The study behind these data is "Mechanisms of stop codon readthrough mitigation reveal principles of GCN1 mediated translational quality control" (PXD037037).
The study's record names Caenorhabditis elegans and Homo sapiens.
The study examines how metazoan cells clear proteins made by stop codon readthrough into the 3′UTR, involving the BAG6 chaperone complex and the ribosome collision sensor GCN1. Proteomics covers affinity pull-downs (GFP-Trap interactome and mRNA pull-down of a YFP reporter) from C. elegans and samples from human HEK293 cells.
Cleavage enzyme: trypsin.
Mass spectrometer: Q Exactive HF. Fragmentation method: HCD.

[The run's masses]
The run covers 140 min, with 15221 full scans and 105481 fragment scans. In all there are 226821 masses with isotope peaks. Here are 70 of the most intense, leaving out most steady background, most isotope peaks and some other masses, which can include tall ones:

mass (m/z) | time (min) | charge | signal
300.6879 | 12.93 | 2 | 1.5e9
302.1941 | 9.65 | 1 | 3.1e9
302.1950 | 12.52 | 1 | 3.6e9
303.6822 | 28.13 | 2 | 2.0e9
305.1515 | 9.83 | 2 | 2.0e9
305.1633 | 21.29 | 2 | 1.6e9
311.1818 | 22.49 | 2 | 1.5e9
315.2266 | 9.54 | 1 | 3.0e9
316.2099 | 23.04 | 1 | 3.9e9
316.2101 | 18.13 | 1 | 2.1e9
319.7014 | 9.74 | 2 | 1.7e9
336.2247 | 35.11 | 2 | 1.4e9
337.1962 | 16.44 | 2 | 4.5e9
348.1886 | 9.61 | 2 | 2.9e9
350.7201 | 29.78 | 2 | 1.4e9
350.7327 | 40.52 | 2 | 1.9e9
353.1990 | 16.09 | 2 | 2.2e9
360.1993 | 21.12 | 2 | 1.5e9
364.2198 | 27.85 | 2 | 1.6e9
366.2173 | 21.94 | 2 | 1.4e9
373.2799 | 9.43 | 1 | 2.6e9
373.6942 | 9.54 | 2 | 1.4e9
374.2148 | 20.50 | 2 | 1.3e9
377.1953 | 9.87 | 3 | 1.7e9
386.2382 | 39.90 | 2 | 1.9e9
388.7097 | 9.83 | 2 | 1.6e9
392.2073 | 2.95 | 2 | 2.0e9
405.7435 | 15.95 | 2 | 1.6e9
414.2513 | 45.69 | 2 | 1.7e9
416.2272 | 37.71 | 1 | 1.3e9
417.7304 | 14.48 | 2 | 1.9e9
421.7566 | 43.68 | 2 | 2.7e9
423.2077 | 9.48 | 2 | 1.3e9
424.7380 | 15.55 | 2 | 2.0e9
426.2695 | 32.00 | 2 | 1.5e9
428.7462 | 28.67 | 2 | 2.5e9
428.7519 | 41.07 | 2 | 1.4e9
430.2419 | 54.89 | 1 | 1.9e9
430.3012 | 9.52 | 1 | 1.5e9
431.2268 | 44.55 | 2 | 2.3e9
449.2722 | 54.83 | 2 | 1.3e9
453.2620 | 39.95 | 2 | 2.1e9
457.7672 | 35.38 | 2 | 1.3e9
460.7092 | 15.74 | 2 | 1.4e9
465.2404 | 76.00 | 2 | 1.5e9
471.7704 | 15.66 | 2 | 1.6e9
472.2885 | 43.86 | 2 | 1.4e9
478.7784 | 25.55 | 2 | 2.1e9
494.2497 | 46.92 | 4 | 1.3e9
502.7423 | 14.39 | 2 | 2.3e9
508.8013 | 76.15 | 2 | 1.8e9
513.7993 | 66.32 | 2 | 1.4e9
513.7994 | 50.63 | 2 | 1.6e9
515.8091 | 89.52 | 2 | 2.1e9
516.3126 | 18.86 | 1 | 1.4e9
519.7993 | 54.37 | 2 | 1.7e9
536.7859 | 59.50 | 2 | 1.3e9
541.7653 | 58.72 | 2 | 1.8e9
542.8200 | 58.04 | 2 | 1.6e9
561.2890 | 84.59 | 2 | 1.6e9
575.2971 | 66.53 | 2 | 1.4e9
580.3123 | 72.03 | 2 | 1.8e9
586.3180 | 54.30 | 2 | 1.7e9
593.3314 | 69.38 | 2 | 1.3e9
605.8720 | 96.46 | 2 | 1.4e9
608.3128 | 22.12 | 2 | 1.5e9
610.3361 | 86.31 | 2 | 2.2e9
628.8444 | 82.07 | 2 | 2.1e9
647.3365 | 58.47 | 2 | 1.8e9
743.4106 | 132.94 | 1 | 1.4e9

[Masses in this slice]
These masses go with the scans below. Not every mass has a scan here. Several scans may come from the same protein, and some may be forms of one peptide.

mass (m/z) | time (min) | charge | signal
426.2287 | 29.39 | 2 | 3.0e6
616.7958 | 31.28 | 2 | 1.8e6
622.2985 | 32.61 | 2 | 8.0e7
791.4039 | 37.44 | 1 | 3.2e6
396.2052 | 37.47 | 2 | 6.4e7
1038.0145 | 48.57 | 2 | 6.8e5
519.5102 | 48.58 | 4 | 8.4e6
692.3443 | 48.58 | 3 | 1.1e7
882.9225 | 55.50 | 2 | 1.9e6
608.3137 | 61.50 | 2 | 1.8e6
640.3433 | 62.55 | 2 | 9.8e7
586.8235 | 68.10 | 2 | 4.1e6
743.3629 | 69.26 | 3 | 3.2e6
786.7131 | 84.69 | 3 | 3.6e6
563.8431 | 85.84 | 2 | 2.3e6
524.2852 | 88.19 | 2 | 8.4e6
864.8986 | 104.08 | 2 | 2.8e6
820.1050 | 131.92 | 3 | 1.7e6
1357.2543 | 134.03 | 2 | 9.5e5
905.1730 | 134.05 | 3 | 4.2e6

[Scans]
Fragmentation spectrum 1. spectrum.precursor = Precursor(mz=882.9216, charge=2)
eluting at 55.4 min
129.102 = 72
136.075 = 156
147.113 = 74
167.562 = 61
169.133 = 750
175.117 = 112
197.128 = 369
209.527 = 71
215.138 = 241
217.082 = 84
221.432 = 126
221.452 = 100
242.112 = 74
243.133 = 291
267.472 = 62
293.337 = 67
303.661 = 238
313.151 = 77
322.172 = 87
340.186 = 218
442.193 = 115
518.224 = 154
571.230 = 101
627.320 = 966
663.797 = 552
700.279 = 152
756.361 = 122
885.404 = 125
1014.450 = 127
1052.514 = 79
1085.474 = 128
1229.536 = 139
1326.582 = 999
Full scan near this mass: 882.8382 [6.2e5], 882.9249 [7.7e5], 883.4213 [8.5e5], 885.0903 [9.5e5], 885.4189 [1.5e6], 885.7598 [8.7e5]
Peptide candidates: {"ELPVPGSAEEEPPSGGGR": "99%"}
Protein: Intron Large complex component GCFC2 (GCFC2, P16383, Homo sapiens)
Labelled peaks: 175.117 is y1 | 627.320 is y7 | 756.361 is y8 | 885.404 is y9 | 1014.450 is y10 | 1085.474 is y11 | 1229.536 is y13 | 1326.582 is y14 | 663.797 is y14++ | 243.133 is b2 | 340.186 is b3 | 322.172 is b3-H2O | 215.138 is a2 | 169.133 is PV-CO internal | 197.128 is PV internal | 242.112 is PGS internal | 313.151 is PGSA internal | 442.193 is PGSAE internal | 571.230 is PGSAEE internal

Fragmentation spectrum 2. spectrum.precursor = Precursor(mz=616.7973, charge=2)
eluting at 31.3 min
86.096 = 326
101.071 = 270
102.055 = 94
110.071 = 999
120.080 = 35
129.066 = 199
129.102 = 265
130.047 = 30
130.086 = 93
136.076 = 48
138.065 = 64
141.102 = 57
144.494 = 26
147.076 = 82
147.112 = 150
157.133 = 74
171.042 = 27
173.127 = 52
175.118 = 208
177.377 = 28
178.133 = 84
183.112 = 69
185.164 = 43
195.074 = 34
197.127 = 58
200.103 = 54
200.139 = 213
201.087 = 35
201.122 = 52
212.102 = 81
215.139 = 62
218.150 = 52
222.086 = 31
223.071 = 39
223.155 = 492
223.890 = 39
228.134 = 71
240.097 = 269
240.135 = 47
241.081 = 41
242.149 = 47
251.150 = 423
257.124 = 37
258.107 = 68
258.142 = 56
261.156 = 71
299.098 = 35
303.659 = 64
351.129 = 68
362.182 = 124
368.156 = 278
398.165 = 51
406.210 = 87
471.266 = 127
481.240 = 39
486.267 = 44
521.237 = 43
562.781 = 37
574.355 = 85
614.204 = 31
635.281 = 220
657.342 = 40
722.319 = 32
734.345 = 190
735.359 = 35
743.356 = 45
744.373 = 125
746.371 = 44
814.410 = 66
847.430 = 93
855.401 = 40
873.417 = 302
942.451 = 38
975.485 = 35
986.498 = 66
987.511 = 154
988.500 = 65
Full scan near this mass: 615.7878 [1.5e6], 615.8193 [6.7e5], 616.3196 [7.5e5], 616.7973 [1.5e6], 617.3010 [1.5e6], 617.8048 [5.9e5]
Peptide candidates: {"EQQLVNDC[+57.0215]VK": "99%"}
Protein: Trafficking kinesin-binding protein 1 (TRAK1, Q9UPV9, Homo sapiens)
Labelled peaks: 147.112 is y1 | 406.210 is y3 | 521.237 is y4 | 635.281 is y5 | 734.345 is y6 | 847.430 is y7 | 975.485 is y8 | 258.107 is b2 | 129.102 is y1-H2O | 130.086 is y1-NH3 | 240.097 is b2-H2O | 241.081 is b2-NH3 | 368.156 is b3-H2O | 481.240 is b4-H2O | 102.055 is a1 | 86.096 is immonium L/I | 101.071 is immonium Q

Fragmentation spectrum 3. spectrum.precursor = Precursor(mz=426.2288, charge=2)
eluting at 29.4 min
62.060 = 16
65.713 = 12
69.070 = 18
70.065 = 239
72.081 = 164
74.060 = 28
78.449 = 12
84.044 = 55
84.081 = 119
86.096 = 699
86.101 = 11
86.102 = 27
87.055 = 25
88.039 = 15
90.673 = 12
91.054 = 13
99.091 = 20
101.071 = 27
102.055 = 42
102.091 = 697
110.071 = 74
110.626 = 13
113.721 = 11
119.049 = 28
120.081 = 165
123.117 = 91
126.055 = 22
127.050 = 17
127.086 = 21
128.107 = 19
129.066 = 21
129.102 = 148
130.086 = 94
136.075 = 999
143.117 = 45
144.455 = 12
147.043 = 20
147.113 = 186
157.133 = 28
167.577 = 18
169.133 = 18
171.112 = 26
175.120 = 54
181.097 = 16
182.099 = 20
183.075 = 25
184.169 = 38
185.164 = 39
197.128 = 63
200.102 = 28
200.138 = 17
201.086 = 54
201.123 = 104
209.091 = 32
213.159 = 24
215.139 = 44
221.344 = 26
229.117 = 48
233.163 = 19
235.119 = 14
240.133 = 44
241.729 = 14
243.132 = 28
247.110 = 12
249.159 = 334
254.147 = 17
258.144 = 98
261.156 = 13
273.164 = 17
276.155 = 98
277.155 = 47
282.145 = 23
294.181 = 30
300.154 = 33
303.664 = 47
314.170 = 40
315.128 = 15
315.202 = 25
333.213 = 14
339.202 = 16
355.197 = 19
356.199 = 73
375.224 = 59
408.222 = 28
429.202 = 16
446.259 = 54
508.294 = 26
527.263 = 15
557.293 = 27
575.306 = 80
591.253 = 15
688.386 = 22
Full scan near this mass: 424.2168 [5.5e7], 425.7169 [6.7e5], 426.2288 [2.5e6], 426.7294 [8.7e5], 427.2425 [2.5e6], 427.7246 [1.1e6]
Peptide candidates: {"YLEAVEK": "99%"}
Protein: RNA-binding protein RO60 (RO60, P10155, Homo sapiens)
Labelled peaks: 147.113 is y1 | 276.155 is y2 | 375.224 is y3 | 446.259 is y4 | 575.306 is y5 | 688.386 is y6 | 277.155 is b2 | 129.102 is y1-H2O | 130.086 is y1-NH3 | 258.144 is y2-H2O | 557.293 is y5-H2O | 249.159 is a2 | 143.117 is AV-CO internal | 171.112 is AV internal | 183.075 is EA-H2O internal | 201.086 is EA internal | 201.123 is VE-CO internal | 215.139 is LE-CO internal | 229.117 is VE internal | 243.132 is LE internal | 282.145 is EAV-H2O internal | 300.154 is EAV internal | 314.170 is LEA internal | 72.081 is immonium V | 84.044 is immonium E-H2O | 84.081 is immonium K-NH3 | 86.096 is immonium L/I | 102.055 is immonium E | 136.075 is immonium Y

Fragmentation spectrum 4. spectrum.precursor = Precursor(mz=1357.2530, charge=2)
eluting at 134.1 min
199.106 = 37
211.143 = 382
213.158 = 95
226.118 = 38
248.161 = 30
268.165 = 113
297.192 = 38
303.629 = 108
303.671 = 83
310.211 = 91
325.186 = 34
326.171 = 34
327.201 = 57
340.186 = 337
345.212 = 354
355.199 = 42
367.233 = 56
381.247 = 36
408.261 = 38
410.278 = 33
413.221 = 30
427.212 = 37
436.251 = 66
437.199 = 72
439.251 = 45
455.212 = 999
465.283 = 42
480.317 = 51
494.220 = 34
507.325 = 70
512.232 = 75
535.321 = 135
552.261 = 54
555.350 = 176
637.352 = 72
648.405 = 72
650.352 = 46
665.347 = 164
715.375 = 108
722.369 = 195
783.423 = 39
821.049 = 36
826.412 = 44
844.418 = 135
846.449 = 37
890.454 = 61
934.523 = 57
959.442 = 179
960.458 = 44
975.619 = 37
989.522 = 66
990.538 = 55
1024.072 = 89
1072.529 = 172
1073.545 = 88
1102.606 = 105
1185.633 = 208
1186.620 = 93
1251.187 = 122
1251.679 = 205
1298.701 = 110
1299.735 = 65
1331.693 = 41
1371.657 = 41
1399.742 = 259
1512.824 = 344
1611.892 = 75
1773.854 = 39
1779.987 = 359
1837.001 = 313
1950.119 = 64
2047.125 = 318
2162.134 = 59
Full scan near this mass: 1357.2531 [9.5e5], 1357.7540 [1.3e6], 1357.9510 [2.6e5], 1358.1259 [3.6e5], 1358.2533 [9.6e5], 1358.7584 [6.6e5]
Peptide candidates: {"VIPLEDPLGPAVITLLLDEC[+57.0215]PLPTK": "99%"}
Protein: RING finger and SPRY domain-containing protein 1 (RSPRY1, Q96DX4, Homo sapiens)
Labelled peaks: 248.161 is y2 | 345.212 is y3 | 555.350 is y5 | 715.375 is y6 | 844.418 is y7 | 959.442 is y8 | 1072.529 is y9 | 1298.701 is y11 | 1399.742 is y12 | 1512.824 is y13 | 1611.892 is y14 | 1779.987 is y16 | 1837.001 is y17 | 2047.125 is y19 | 1024.072 is y19++ | 2162.134 is y20 | 1251.187 is y23++ | 213.158 is b2 | 310.211 is b3 | 934.523 is b9 | 1102.606 is b11 | 327.201 is y3-H2O | 826.412 is y7-H2O | 199.106 is PT internal | 211.143 is IP internal | 226.118 is GPA internal | 268.165 is PLG internal | 325.186 is GPAV internal | 326.171 is DPL internal | 340.186 is PLE internal | 381.247 is PAVI internal | 436.251 is PLGPA internal | 455.212 is PLED internal | 535.321 is PLGPAV internal | 552.261 is PLEDP internal | 665.347 is PLEDPL internal | 1251.679 is y23++ iso1

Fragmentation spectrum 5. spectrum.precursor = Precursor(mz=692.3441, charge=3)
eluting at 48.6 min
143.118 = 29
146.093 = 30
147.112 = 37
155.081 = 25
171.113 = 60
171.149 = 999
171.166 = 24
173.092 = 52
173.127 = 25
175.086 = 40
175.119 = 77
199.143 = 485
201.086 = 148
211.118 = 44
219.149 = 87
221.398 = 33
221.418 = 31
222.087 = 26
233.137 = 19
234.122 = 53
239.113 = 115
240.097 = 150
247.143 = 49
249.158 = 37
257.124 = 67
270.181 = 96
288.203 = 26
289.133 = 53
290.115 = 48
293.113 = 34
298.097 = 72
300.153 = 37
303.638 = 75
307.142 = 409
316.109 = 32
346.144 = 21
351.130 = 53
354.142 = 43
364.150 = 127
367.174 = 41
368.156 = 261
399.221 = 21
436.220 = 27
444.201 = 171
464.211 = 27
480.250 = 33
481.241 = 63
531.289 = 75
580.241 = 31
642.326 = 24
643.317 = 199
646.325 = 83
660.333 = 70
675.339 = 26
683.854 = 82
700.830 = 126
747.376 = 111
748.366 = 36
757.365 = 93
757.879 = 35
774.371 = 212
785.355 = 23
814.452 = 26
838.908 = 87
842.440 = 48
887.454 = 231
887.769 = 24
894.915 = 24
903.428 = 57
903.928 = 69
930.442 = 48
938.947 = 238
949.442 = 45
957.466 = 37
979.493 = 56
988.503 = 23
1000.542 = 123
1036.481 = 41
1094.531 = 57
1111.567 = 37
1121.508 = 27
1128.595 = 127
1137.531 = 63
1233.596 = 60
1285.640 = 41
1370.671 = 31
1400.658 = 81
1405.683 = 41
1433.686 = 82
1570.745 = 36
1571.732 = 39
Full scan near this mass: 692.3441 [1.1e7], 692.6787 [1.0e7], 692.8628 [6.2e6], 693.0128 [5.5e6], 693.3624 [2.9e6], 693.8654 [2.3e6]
Peptide candidates: {"VVAEYLN[+0.9840]GAVREESIHC[+57.0215]K": "99%"}
Protein: Large ribosomal subunit protein mL43 (MRPL43, Q8N983, Homo sapiens)
Labelled peaks: 147.112 is y1 | 307.142 is y2 | 444.201 is y3 | 1285.640 is y11 | 643.317 is y11++ | 1400.658 is y12 | 700.830 is y12++ | 757.365 is y13++ | 838.908 is y14++ | 903.428 is y15++ | 938.947 is y16++ | 199.143 is b2 | 270.181 is b3 | 399.221 is b4 | 289.133 is y2-H2O | 290.115 is y2-NH3 | 748.366 is y13-H2O++ | 894.915 is y15-NH3++ | 930.442 is y16-NH3++ | 171.149 is a2 | 143.118 is VA-CO internal | 171.113 is VA internal | 173.092 is AE-CO internal | 201.086 is AE internal | 293.113 is EY internal | 298.097 is HC[+57.0215] internal | 300.153 is VAE internal | 364.150 is AEY internal | 903.928 is y15++ iso1

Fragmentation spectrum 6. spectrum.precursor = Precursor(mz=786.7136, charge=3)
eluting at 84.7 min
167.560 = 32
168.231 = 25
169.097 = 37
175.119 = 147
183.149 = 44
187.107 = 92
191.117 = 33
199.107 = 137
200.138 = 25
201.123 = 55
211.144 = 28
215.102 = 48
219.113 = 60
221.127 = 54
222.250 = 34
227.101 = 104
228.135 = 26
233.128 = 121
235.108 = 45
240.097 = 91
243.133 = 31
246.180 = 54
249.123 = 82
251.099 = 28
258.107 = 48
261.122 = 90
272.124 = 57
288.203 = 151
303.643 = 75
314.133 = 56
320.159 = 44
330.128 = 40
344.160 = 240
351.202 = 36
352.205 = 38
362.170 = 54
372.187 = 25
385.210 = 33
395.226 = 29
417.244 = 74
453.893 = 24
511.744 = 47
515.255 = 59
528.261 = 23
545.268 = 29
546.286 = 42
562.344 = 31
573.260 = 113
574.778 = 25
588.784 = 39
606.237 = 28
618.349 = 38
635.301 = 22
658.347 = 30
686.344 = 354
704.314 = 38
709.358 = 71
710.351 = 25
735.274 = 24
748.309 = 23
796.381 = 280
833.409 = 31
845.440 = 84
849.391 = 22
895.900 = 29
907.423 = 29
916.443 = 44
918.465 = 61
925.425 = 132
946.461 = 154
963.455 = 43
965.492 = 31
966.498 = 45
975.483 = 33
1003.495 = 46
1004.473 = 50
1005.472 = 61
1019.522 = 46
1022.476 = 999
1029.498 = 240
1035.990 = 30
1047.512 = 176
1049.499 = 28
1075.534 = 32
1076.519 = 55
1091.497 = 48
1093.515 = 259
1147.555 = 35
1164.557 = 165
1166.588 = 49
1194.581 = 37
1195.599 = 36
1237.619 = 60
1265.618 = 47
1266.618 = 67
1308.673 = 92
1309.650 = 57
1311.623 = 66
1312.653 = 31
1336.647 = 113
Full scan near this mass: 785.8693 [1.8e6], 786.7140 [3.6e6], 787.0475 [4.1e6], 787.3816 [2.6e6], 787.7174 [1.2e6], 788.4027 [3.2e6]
Peptide candidates: {"ATRDELPYTFAAPESYEELR": "99%"}
Protein: Nucleolar protein 14 (NOP14, P78316, Homo sapiens)
Labelled peaks: 175.119 is y1 | 288.203 is y2 | 417.244 is y3 | 546.286 is y4 | 709.358 is y5 | 796.381 is y6 | 925.425 is y7 | 1022.476 is y8 | 511.744 is y8++ | 1093.515 is y9 | 1164.557 is y10 | 1311.623 is y11 | 573.260 is b5 | 686.344 is b6 | 946.461 is b8 | 1047.512 is b9 | 1194.581 is b10 | 1265.618 is b11 | 1336.647 is b12 | 907.423 is y7-H2O | 1004.473 is y8-H2O | 1029.498 is b9-H2O | 515.255 is b9-H2O++ | 588.784 is b10-H2O++ | 545.268 is a5 | 658.347 is a6 | 918.465 is a8 | 1166.588 is a10 | 1237.619 is a11 | 169.097 is AP internal | 183.149 is LP-CO internal | 191.117 is FA-CO internal | 199.107 is PE-CO internal | 211.144 is LP internal | 219.113 is FA internal | 221.127 is TF-CO internal | 227.101 is PE internal | 233.128 is PY-CO internal | 243.133 is EL internal | 249.123 is TF internal | 261.122 is PY internal | 314.133 is PES internal | 320.159 is TFA internal | 344.160 is PYT-H2O internal | 362.170 is PYT internal | 606.237 is PESYE internal | 1005.472 is y8-H2O iso1 | 1266.618 is b11 iso1

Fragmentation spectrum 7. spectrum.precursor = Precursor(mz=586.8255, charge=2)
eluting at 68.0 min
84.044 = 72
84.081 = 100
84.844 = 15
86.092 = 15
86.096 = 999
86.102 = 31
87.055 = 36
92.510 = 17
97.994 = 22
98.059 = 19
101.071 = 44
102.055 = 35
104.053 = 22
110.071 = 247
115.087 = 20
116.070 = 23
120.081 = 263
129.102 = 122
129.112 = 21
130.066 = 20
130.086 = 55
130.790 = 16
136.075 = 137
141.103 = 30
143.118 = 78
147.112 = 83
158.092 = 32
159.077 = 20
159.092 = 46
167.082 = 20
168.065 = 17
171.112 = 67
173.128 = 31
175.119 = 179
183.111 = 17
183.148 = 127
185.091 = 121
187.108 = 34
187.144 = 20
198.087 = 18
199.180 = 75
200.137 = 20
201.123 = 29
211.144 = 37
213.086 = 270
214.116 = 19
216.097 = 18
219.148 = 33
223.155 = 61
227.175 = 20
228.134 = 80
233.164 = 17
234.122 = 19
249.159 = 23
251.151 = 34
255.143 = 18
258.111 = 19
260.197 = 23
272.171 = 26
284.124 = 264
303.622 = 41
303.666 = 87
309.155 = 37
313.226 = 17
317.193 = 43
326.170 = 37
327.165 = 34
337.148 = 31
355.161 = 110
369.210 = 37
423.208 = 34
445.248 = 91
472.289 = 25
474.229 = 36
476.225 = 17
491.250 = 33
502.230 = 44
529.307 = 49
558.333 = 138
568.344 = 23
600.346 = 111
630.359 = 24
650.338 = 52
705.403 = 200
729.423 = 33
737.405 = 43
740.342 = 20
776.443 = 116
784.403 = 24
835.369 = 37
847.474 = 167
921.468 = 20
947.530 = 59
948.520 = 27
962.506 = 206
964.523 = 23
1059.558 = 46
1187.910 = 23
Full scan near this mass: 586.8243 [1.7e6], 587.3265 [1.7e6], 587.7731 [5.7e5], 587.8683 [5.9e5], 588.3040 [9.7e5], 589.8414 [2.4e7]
Peptide candidates: {"IPDAAFIQAAR": "99%"}
Protein: Intron Large complex component GCFC2 (GCFC2, P16383, Homo sapiens)
Labelled peaks: 175.119 is y1 | 317.193 is y3 | 445.248 is y4 | 558.333 is y5 | 705.403 is y6 | 776.443 is y7 | 847.474 is y8 | 962.506 is y9 | 1059.558 is y10 | 211.144 is b2 | 326.170 is b3 | 158.092 is y1-NH3 | 183.148 is a2 | 185.091 is PD-CO internal | 213.086 is PD internal | 284.124 is PDA internal | 355.161 is PDAA internal | 502.230 is PDAAF internal | 84.044 is immonium Q-NH3 | 86.096 is immonium L/I | 101.071 is immonium Q | 120.081 is immonium F | 129.112 is immonium R

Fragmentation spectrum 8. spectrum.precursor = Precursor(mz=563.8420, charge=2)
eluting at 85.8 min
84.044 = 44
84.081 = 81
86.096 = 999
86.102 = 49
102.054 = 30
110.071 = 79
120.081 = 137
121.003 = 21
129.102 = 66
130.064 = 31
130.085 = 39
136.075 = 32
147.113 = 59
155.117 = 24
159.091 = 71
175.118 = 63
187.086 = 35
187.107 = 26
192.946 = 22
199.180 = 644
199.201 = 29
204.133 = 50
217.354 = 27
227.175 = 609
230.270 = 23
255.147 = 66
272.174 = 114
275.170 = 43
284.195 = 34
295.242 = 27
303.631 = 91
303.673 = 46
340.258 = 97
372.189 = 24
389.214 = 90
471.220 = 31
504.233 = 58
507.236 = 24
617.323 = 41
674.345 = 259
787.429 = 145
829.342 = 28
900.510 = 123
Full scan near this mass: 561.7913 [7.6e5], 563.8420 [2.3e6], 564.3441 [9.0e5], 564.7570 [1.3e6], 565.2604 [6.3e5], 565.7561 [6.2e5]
Peptide candidates: {"ILILGLDNAGK": "98%"}
Protein: ADP-ribosylation factor-related protein 1 (ARFRP1, Q13795, Homo sapiens) (or a close relative)
Labelled peaks: 147.113 is y1 | 204.133 is y2 | 275.170 is y3 | 389.214 is y4 | 504.233 is y5 | 617.323 is y6 | 674.345 is y7 | 787.429 is y8 | 900.510 is y9 | 227.175 is b2 | 340.258 is b3 | 129.102 is y1-H2O | 130.085 is y1-NH3 | 187.107 is y2-NH3 | 372.189 is y4-NH3 | 199.180 is a2 | 284.195 is ILG internal | 84.081 is immonium K-NH3 | 86.096 is immonium L/I

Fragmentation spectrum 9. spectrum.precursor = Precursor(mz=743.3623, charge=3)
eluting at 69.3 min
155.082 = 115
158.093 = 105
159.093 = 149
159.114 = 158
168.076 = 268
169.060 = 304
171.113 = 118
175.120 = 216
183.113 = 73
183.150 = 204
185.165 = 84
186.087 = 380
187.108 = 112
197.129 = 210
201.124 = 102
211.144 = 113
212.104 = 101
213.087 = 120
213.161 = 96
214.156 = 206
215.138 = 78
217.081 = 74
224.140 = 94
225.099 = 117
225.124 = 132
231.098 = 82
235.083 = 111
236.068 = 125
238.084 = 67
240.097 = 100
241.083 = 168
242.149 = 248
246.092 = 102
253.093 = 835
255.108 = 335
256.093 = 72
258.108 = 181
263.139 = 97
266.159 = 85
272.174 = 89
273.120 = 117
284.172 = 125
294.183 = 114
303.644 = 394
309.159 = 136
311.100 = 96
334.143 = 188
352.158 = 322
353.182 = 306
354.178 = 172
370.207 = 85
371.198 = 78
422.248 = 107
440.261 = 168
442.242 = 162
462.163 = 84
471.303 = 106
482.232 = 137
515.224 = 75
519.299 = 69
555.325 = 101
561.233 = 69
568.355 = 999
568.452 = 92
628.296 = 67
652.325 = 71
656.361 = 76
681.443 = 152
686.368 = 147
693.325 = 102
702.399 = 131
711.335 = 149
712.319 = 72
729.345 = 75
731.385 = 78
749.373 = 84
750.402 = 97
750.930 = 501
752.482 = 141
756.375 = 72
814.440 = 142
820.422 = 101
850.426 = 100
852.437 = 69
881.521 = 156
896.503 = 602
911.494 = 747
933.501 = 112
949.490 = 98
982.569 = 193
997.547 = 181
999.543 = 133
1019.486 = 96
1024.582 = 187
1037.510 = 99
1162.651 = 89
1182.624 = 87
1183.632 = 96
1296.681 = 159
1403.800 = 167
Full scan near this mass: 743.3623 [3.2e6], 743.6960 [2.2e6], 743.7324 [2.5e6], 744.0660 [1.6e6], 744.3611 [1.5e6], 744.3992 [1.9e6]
Peptide candidates: {"GQSVNMTDVNGQTPLMLSAHK": "99%"}
Protein: Palmitoyltransferase ZDHHC13 (ZDHHC13, Q8IUH4, Homo sapiens)
Labelled peaks: 284.172 is y2 | 442.242 is y4 | 555.325 is y5 | 686.368 is y6 | 896.503 is y8 | 997.547 is y9 | 1182.624 is y11 | 1296.681 is y12 | 186.087 is b2 | 273.120 is b3 | 266.159 is y2-H2O | 168.076 is b2-H2O | 169.060 is b2-NH3 | 255.108 is b3-H2O | 256.093 is b3-NH3 | 354.178 is b4-H2O | 158.093 is a2 | 462.163 is NMTD internal | 1183.632 is y11 iso1
Likely also present: QLQEETPPGGPLTEALPPARK (3+), giving 242.149 is b2 | 370.207 is b3 | 471.303 is y4 | 568.355 is y5 | 628.296 is b5 | 681.443 is y6 | 729.345 is b6 | 752.482 is y7 | 881.521 is y8 | 982.569 is y9 | 1403.800 is y14

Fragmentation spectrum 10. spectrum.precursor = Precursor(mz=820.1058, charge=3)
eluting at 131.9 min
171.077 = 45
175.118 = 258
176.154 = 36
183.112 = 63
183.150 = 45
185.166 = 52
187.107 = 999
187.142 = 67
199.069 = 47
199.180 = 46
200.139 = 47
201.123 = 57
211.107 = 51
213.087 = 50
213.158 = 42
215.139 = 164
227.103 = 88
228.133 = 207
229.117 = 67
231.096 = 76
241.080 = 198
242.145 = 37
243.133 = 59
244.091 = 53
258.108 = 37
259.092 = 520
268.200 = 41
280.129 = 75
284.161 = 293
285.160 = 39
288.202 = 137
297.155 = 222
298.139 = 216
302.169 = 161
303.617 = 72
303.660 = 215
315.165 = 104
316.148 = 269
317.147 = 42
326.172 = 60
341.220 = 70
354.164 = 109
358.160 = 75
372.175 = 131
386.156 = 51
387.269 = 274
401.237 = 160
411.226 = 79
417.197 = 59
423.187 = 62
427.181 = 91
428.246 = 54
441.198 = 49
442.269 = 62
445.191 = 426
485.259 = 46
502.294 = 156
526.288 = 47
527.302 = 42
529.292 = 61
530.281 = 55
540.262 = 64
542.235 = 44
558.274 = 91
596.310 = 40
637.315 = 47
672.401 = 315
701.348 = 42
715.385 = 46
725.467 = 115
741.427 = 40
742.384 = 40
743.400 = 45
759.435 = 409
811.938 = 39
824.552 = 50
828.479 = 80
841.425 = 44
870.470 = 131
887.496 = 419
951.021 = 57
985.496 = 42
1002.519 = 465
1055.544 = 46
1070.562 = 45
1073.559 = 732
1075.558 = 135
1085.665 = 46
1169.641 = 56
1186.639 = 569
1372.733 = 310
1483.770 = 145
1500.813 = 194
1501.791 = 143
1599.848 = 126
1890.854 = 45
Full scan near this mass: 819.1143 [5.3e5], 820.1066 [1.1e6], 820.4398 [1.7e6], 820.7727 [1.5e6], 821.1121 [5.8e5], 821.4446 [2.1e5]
Peptide candidates: {"SVEEISTLVQK[+58.0055]LADQSGLDVIR": "75%", "something else": "25%"}
Protein: Large ribosomal subunit protein mL43 (MRPL43, Q8N983, Homo sapiens), if the peptide is right
Labelled peaks: 175.118 is y1 | 288.202 is y2 | 387.269 is y3 | 502.294 is y4 | 672.401 is y6 | 759.435 is y7 | 887.496 is y8 | 1002.519 is y9 | 1073.559 is y10 | 1186.639 is y11 | 1372.733 is y12 | 1500.813 is y13 | 1599.848 is y14 | 951.021 is y17++ | 187.107 is b2 | 316.148 is b3 | 445.191 is b4 | 558.274 is b5 | 741.427 is y7-H2O | 870.470 is y8-NH3 | 985.496 is y9-NH3 | 1055.544 is y10-H2O | 1483.770 is y13-NH3 | 742.384 is y13-NH3++ | 298.139 is b3-H2O | 427.181 is b4-H2O | 540.262 is b5-H2O | 841.425 is b8-H2O | 417.197 is a4 | 530.281 is a5 | 183.112 is IS-H2O internal | 185.166 is LV-CO internal | 187.142 is TL-CO internal | 200.139 is VQ-CO internal | 201.123 is IS internal | 211.107 is VE-H2O internal | 213.158 is LV internal | 215.139 is TL internal | 228.133 is VQ internal | 229.117 is VE internal | 231.096 is EE-CO internal | 241.080 is EE-H2O internal | 243.133 is EI internal | 244.091 is DQ internal | 259.092 is EE internal | 284.161 is IST-H2O internal | 302.169 is IST internal | 315.165 is QK[+58.0055] internal | 341.220 is LVQ internal | 354.164 is EEI-H2O internal | 358.160 is VEE internal | 372.175 is EEI internal | 401.237 is STLV internal | 428.246 is QK[+58.0055]L internal

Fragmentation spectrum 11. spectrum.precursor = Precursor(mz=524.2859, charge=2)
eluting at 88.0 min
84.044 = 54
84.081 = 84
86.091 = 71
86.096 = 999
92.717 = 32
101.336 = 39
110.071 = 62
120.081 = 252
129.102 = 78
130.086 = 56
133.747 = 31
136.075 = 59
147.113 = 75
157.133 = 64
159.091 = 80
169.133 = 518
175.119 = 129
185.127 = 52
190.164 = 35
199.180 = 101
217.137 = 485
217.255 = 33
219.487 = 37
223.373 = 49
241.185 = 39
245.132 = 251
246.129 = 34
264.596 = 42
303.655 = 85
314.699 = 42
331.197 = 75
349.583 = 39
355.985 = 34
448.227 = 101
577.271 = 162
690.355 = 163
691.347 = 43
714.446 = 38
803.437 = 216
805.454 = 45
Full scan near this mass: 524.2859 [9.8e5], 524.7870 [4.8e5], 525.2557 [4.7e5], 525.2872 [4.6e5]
Peptide candidates: {"LMLLESWR": "99%"}
Protein: Crooked neck-like protein 1 (CRNKL1, Q9BZJ0, Homo sapiens)
Labelled peaks: 175.119 is y1 | 448.227 is y3 | 577.271 is y4 | 690.355 is y5 | 803.437 is y6 | 245.132 is b2 | 217.137 is a2 | 84.044 is immonium E-H2O | 86.096 is immonium L/I | 159.091 is immonium W

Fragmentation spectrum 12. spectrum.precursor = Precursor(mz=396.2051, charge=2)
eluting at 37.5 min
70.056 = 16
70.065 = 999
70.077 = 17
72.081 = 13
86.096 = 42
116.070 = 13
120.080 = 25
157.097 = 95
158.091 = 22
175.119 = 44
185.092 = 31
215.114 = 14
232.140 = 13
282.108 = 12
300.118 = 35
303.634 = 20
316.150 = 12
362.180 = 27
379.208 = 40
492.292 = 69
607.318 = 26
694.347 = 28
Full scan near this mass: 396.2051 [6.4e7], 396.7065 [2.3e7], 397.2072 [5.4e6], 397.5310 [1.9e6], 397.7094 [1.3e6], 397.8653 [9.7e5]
Peptide candidates: {"PSDIFGR": "90%"}
Labelled peaks: 175.119 is y1 | 232.140 is y2 | 379.208 is y3 | 492.292 is y4 | 607.318 is y5 | 694.347 is y6 | 185.092 is b2 | 300.118 is b3 | 158.091 is y1-NH3 | 215.114 is y2-NH3 | 362.180 is y3-NH3 | 282.108 is b3-H2O | 157.097 is a2 | 316.150 is SDI internal | 70.065 is immonium P | 86.096 is immonium L/I | 120.080 is immonium F

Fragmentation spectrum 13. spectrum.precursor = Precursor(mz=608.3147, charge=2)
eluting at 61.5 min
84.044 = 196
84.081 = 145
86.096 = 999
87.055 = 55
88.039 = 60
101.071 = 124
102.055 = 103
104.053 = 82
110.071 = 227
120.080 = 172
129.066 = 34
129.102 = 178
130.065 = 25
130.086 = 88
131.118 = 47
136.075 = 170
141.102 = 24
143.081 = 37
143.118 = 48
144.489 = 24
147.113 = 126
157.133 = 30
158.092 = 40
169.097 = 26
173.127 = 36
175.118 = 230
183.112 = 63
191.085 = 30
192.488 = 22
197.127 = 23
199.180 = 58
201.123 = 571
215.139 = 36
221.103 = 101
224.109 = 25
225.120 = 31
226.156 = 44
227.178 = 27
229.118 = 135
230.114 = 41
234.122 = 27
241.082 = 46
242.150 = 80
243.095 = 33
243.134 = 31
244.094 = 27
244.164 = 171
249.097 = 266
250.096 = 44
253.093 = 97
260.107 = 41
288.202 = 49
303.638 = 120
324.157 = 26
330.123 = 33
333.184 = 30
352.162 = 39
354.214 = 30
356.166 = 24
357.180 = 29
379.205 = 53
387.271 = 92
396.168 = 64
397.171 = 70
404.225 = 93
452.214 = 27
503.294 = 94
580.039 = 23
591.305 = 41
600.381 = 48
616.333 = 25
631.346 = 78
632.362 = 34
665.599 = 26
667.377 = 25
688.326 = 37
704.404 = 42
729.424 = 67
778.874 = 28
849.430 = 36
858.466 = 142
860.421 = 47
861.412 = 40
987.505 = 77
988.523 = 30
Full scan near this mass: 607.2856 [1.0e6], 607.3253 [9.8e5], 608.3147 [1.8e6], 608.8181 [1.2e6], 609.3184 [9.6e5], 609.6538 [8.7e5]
Peptide candidates: {"DLEEENVVLR": "99%"}
Protein: Trafficking kinesin-binding protein 1 (TRAK1, Q9UPV9, Homo sapiens)
Labelled peaks: 175.118 is y1 | 288.202 is y2 | 387.271 is y3 | 600.381 is y5 | 729.424 is y6 | 858.466 is y7 | 987.505 is y8 | 229.118 is b2 | 158.092 is y1-NH3 | 88.039 is a1 | 201.123 is a2 | 84.044 is immonium E-H2O | 86.096 is immonium L/I | 87.055 is immonium N | 102.055 is immonium E

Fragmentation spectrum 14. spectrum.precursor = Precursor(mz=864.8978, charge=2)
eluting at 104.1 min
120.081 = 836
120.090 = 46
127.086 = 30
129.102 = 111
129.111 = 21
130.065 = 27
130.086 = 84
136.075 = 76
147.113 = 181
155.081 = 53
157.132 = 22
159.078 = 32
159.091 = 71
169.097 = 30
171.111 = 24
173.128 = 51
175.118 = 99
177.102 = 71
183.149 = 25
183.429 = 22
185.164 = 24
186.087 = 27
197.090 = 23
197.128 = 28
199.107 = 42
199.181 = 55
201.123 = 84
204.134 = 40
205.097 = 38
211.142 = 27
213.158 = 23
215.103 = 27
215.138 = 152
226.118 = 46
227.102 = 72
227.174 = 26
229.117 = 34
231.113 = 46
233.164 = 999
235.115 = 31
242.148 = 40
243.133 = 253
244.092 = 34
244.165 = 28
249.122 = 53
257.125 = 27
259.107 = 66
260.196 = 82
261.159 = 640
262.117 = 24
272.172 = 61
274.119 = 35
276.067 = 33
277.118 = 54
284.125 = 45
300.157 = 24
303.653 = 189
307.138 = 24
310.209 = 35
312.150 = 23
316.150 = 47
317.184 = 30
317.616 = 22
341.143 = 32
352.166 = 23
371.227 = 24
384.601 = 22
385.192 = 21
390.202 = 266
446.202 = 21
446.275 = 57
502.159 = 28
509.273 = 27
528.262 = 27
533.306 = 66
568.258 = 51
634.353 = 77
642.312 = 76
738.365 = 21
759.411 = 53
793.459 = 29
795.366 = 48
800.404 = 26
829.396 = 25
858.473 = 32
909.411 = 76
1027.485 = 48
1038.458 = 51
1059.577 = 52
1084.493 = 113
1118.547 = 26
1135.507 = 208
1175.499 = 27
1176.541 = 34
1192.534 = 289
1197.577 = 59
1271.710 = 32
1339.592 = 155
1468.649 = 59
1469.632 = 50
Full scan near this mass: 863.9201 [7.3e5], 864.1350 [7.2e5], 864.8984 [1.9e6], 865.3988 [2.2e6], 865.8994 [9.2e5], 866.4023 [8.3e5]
Peptide candidates: {"FLEFGPEN[+0.9840]C[+57.0215]TSWIK": "98%"}
Protein: Crooked neck-like protein 1 (CRNKL1, Q9BZJ0, Homo sapiens)
Labelled peaks: 147.113 is y1 | 260.196 is y2 | 446.275 is y3 | 533.306 is y4 | 634.353 is y5 | 909.411 is y7 | 1038.458 is y8 | 1135.507 is y9 | 568.258 is y9++ | 1192.534 is y10 | 1339.592 is y11 | 1468.649 is y12 | 261.159 is b2 | 390.202 is b3 | 129.102 is y1-H2O | 130.086 is y1-NH3 | 446.202 is y7-H2O++ | 1175.499 is y10-NH3 | 233.164 is a2 | 127.086 is GP-CO internal | 155.081 is GP internal | 177.102 is FG-CO internal | 199.107 is PE-CO internal | 205.097 is FG internal | 215.138 is LE-CO internal | 227.102 is PE internal | 243.133 is LE internal | 249.122 is EF-CO internal | 259.107 is EF-H2O internal | 274.119 is SW internal | 276.067 is N[+0.9840]C[+57.0215] internal | 277.118 is EF internal | 284.125 is GPE internal | 502.159 is PEN[+0.9840]C[+57.0215] internal | 120.081 is immonium F | 159.091 is immonium W

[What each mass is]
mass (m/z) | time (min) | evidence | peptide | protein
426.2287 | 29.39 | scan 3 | YLEAVEK | RO60
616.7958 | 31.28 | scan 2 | EQQLVNDC[+57.0215]VK | TRAK1
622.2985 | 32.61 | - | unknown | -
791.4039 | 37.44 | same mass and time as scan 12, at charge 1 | PSDIFGR | -
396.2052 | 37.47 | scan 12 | PSDIFGR | -
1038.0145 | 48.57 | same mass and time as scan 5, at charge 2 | VVAEYLN[+0.9840]GAVREESIHC[+57.0215]K | MRPL43
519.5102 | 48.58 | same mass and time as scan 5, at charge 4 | VVAEYLN[+0.9840]GAVREESIHC[+57.0215]K | MRPL43
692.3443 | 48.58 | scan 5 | VVAEYLN[+0.9840]GAVREESIHC[+57.0215]K | MRPL43
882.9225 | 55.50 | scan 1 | ELPVPGSAEEEPPSGGGR | GCFC2
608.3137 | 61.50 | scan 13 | DLEEENVVLR | TRAK1
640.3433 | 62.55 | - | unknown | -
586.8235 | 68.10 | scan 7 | IPDAAFIQAAR | GCFC2
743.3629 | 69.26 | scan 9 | GQSVNMTDVNGQTPLMLSAHK | ZDHHC13
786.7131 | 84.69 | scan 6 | ATRDELPYTFAAPESYEELR | NOP14
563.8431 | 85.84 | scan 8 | ILILGLDNAGK | ARFRP1 (or a close relative)
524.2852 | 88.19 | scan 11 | LMLLESWR | CRNKL1
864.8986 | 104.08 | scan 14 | FLEFGPEN[+0.9840]C[+57.0215]TSWIK | CRNKL1
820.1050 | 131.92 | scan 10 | SVEEISTLVQK[+58.0055]LADQSGLDVIR (uncertain) | MRPL43, if the peptide is right
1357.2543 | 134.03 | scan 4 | VIPLEDPLGPAVITLLLDEC[+57.0215]PLPTK | RSPRY1
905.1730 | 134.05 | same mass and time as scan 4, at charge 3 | VIPLEDPLGPAVITLLLDEC[+57.0215]PLPTK | RSPRY1

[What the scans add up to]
- Scans 1 and 7: 2 peptides of Intron Large complex component GCFC2 (GCFC2, P16383, Homo sapiens). These scans cover residues 34-51 and 134-144 of its 781 residues.
- Scans 2 and 13: 2 peptides of Trafficking kinesin-binding protein 1 (TRAK1, Q9UPV9, Homo sapiens). These scans cover residues 219-228 and 245-254 of its 953 residues.
- Scans 11 and 14: 2 peptides of Crooked neck-like protein 1 (CRNKL1, Q9BZJ0, Homo sapiens). These scans cover residues 632-645 and 752-759 of its 848 residues.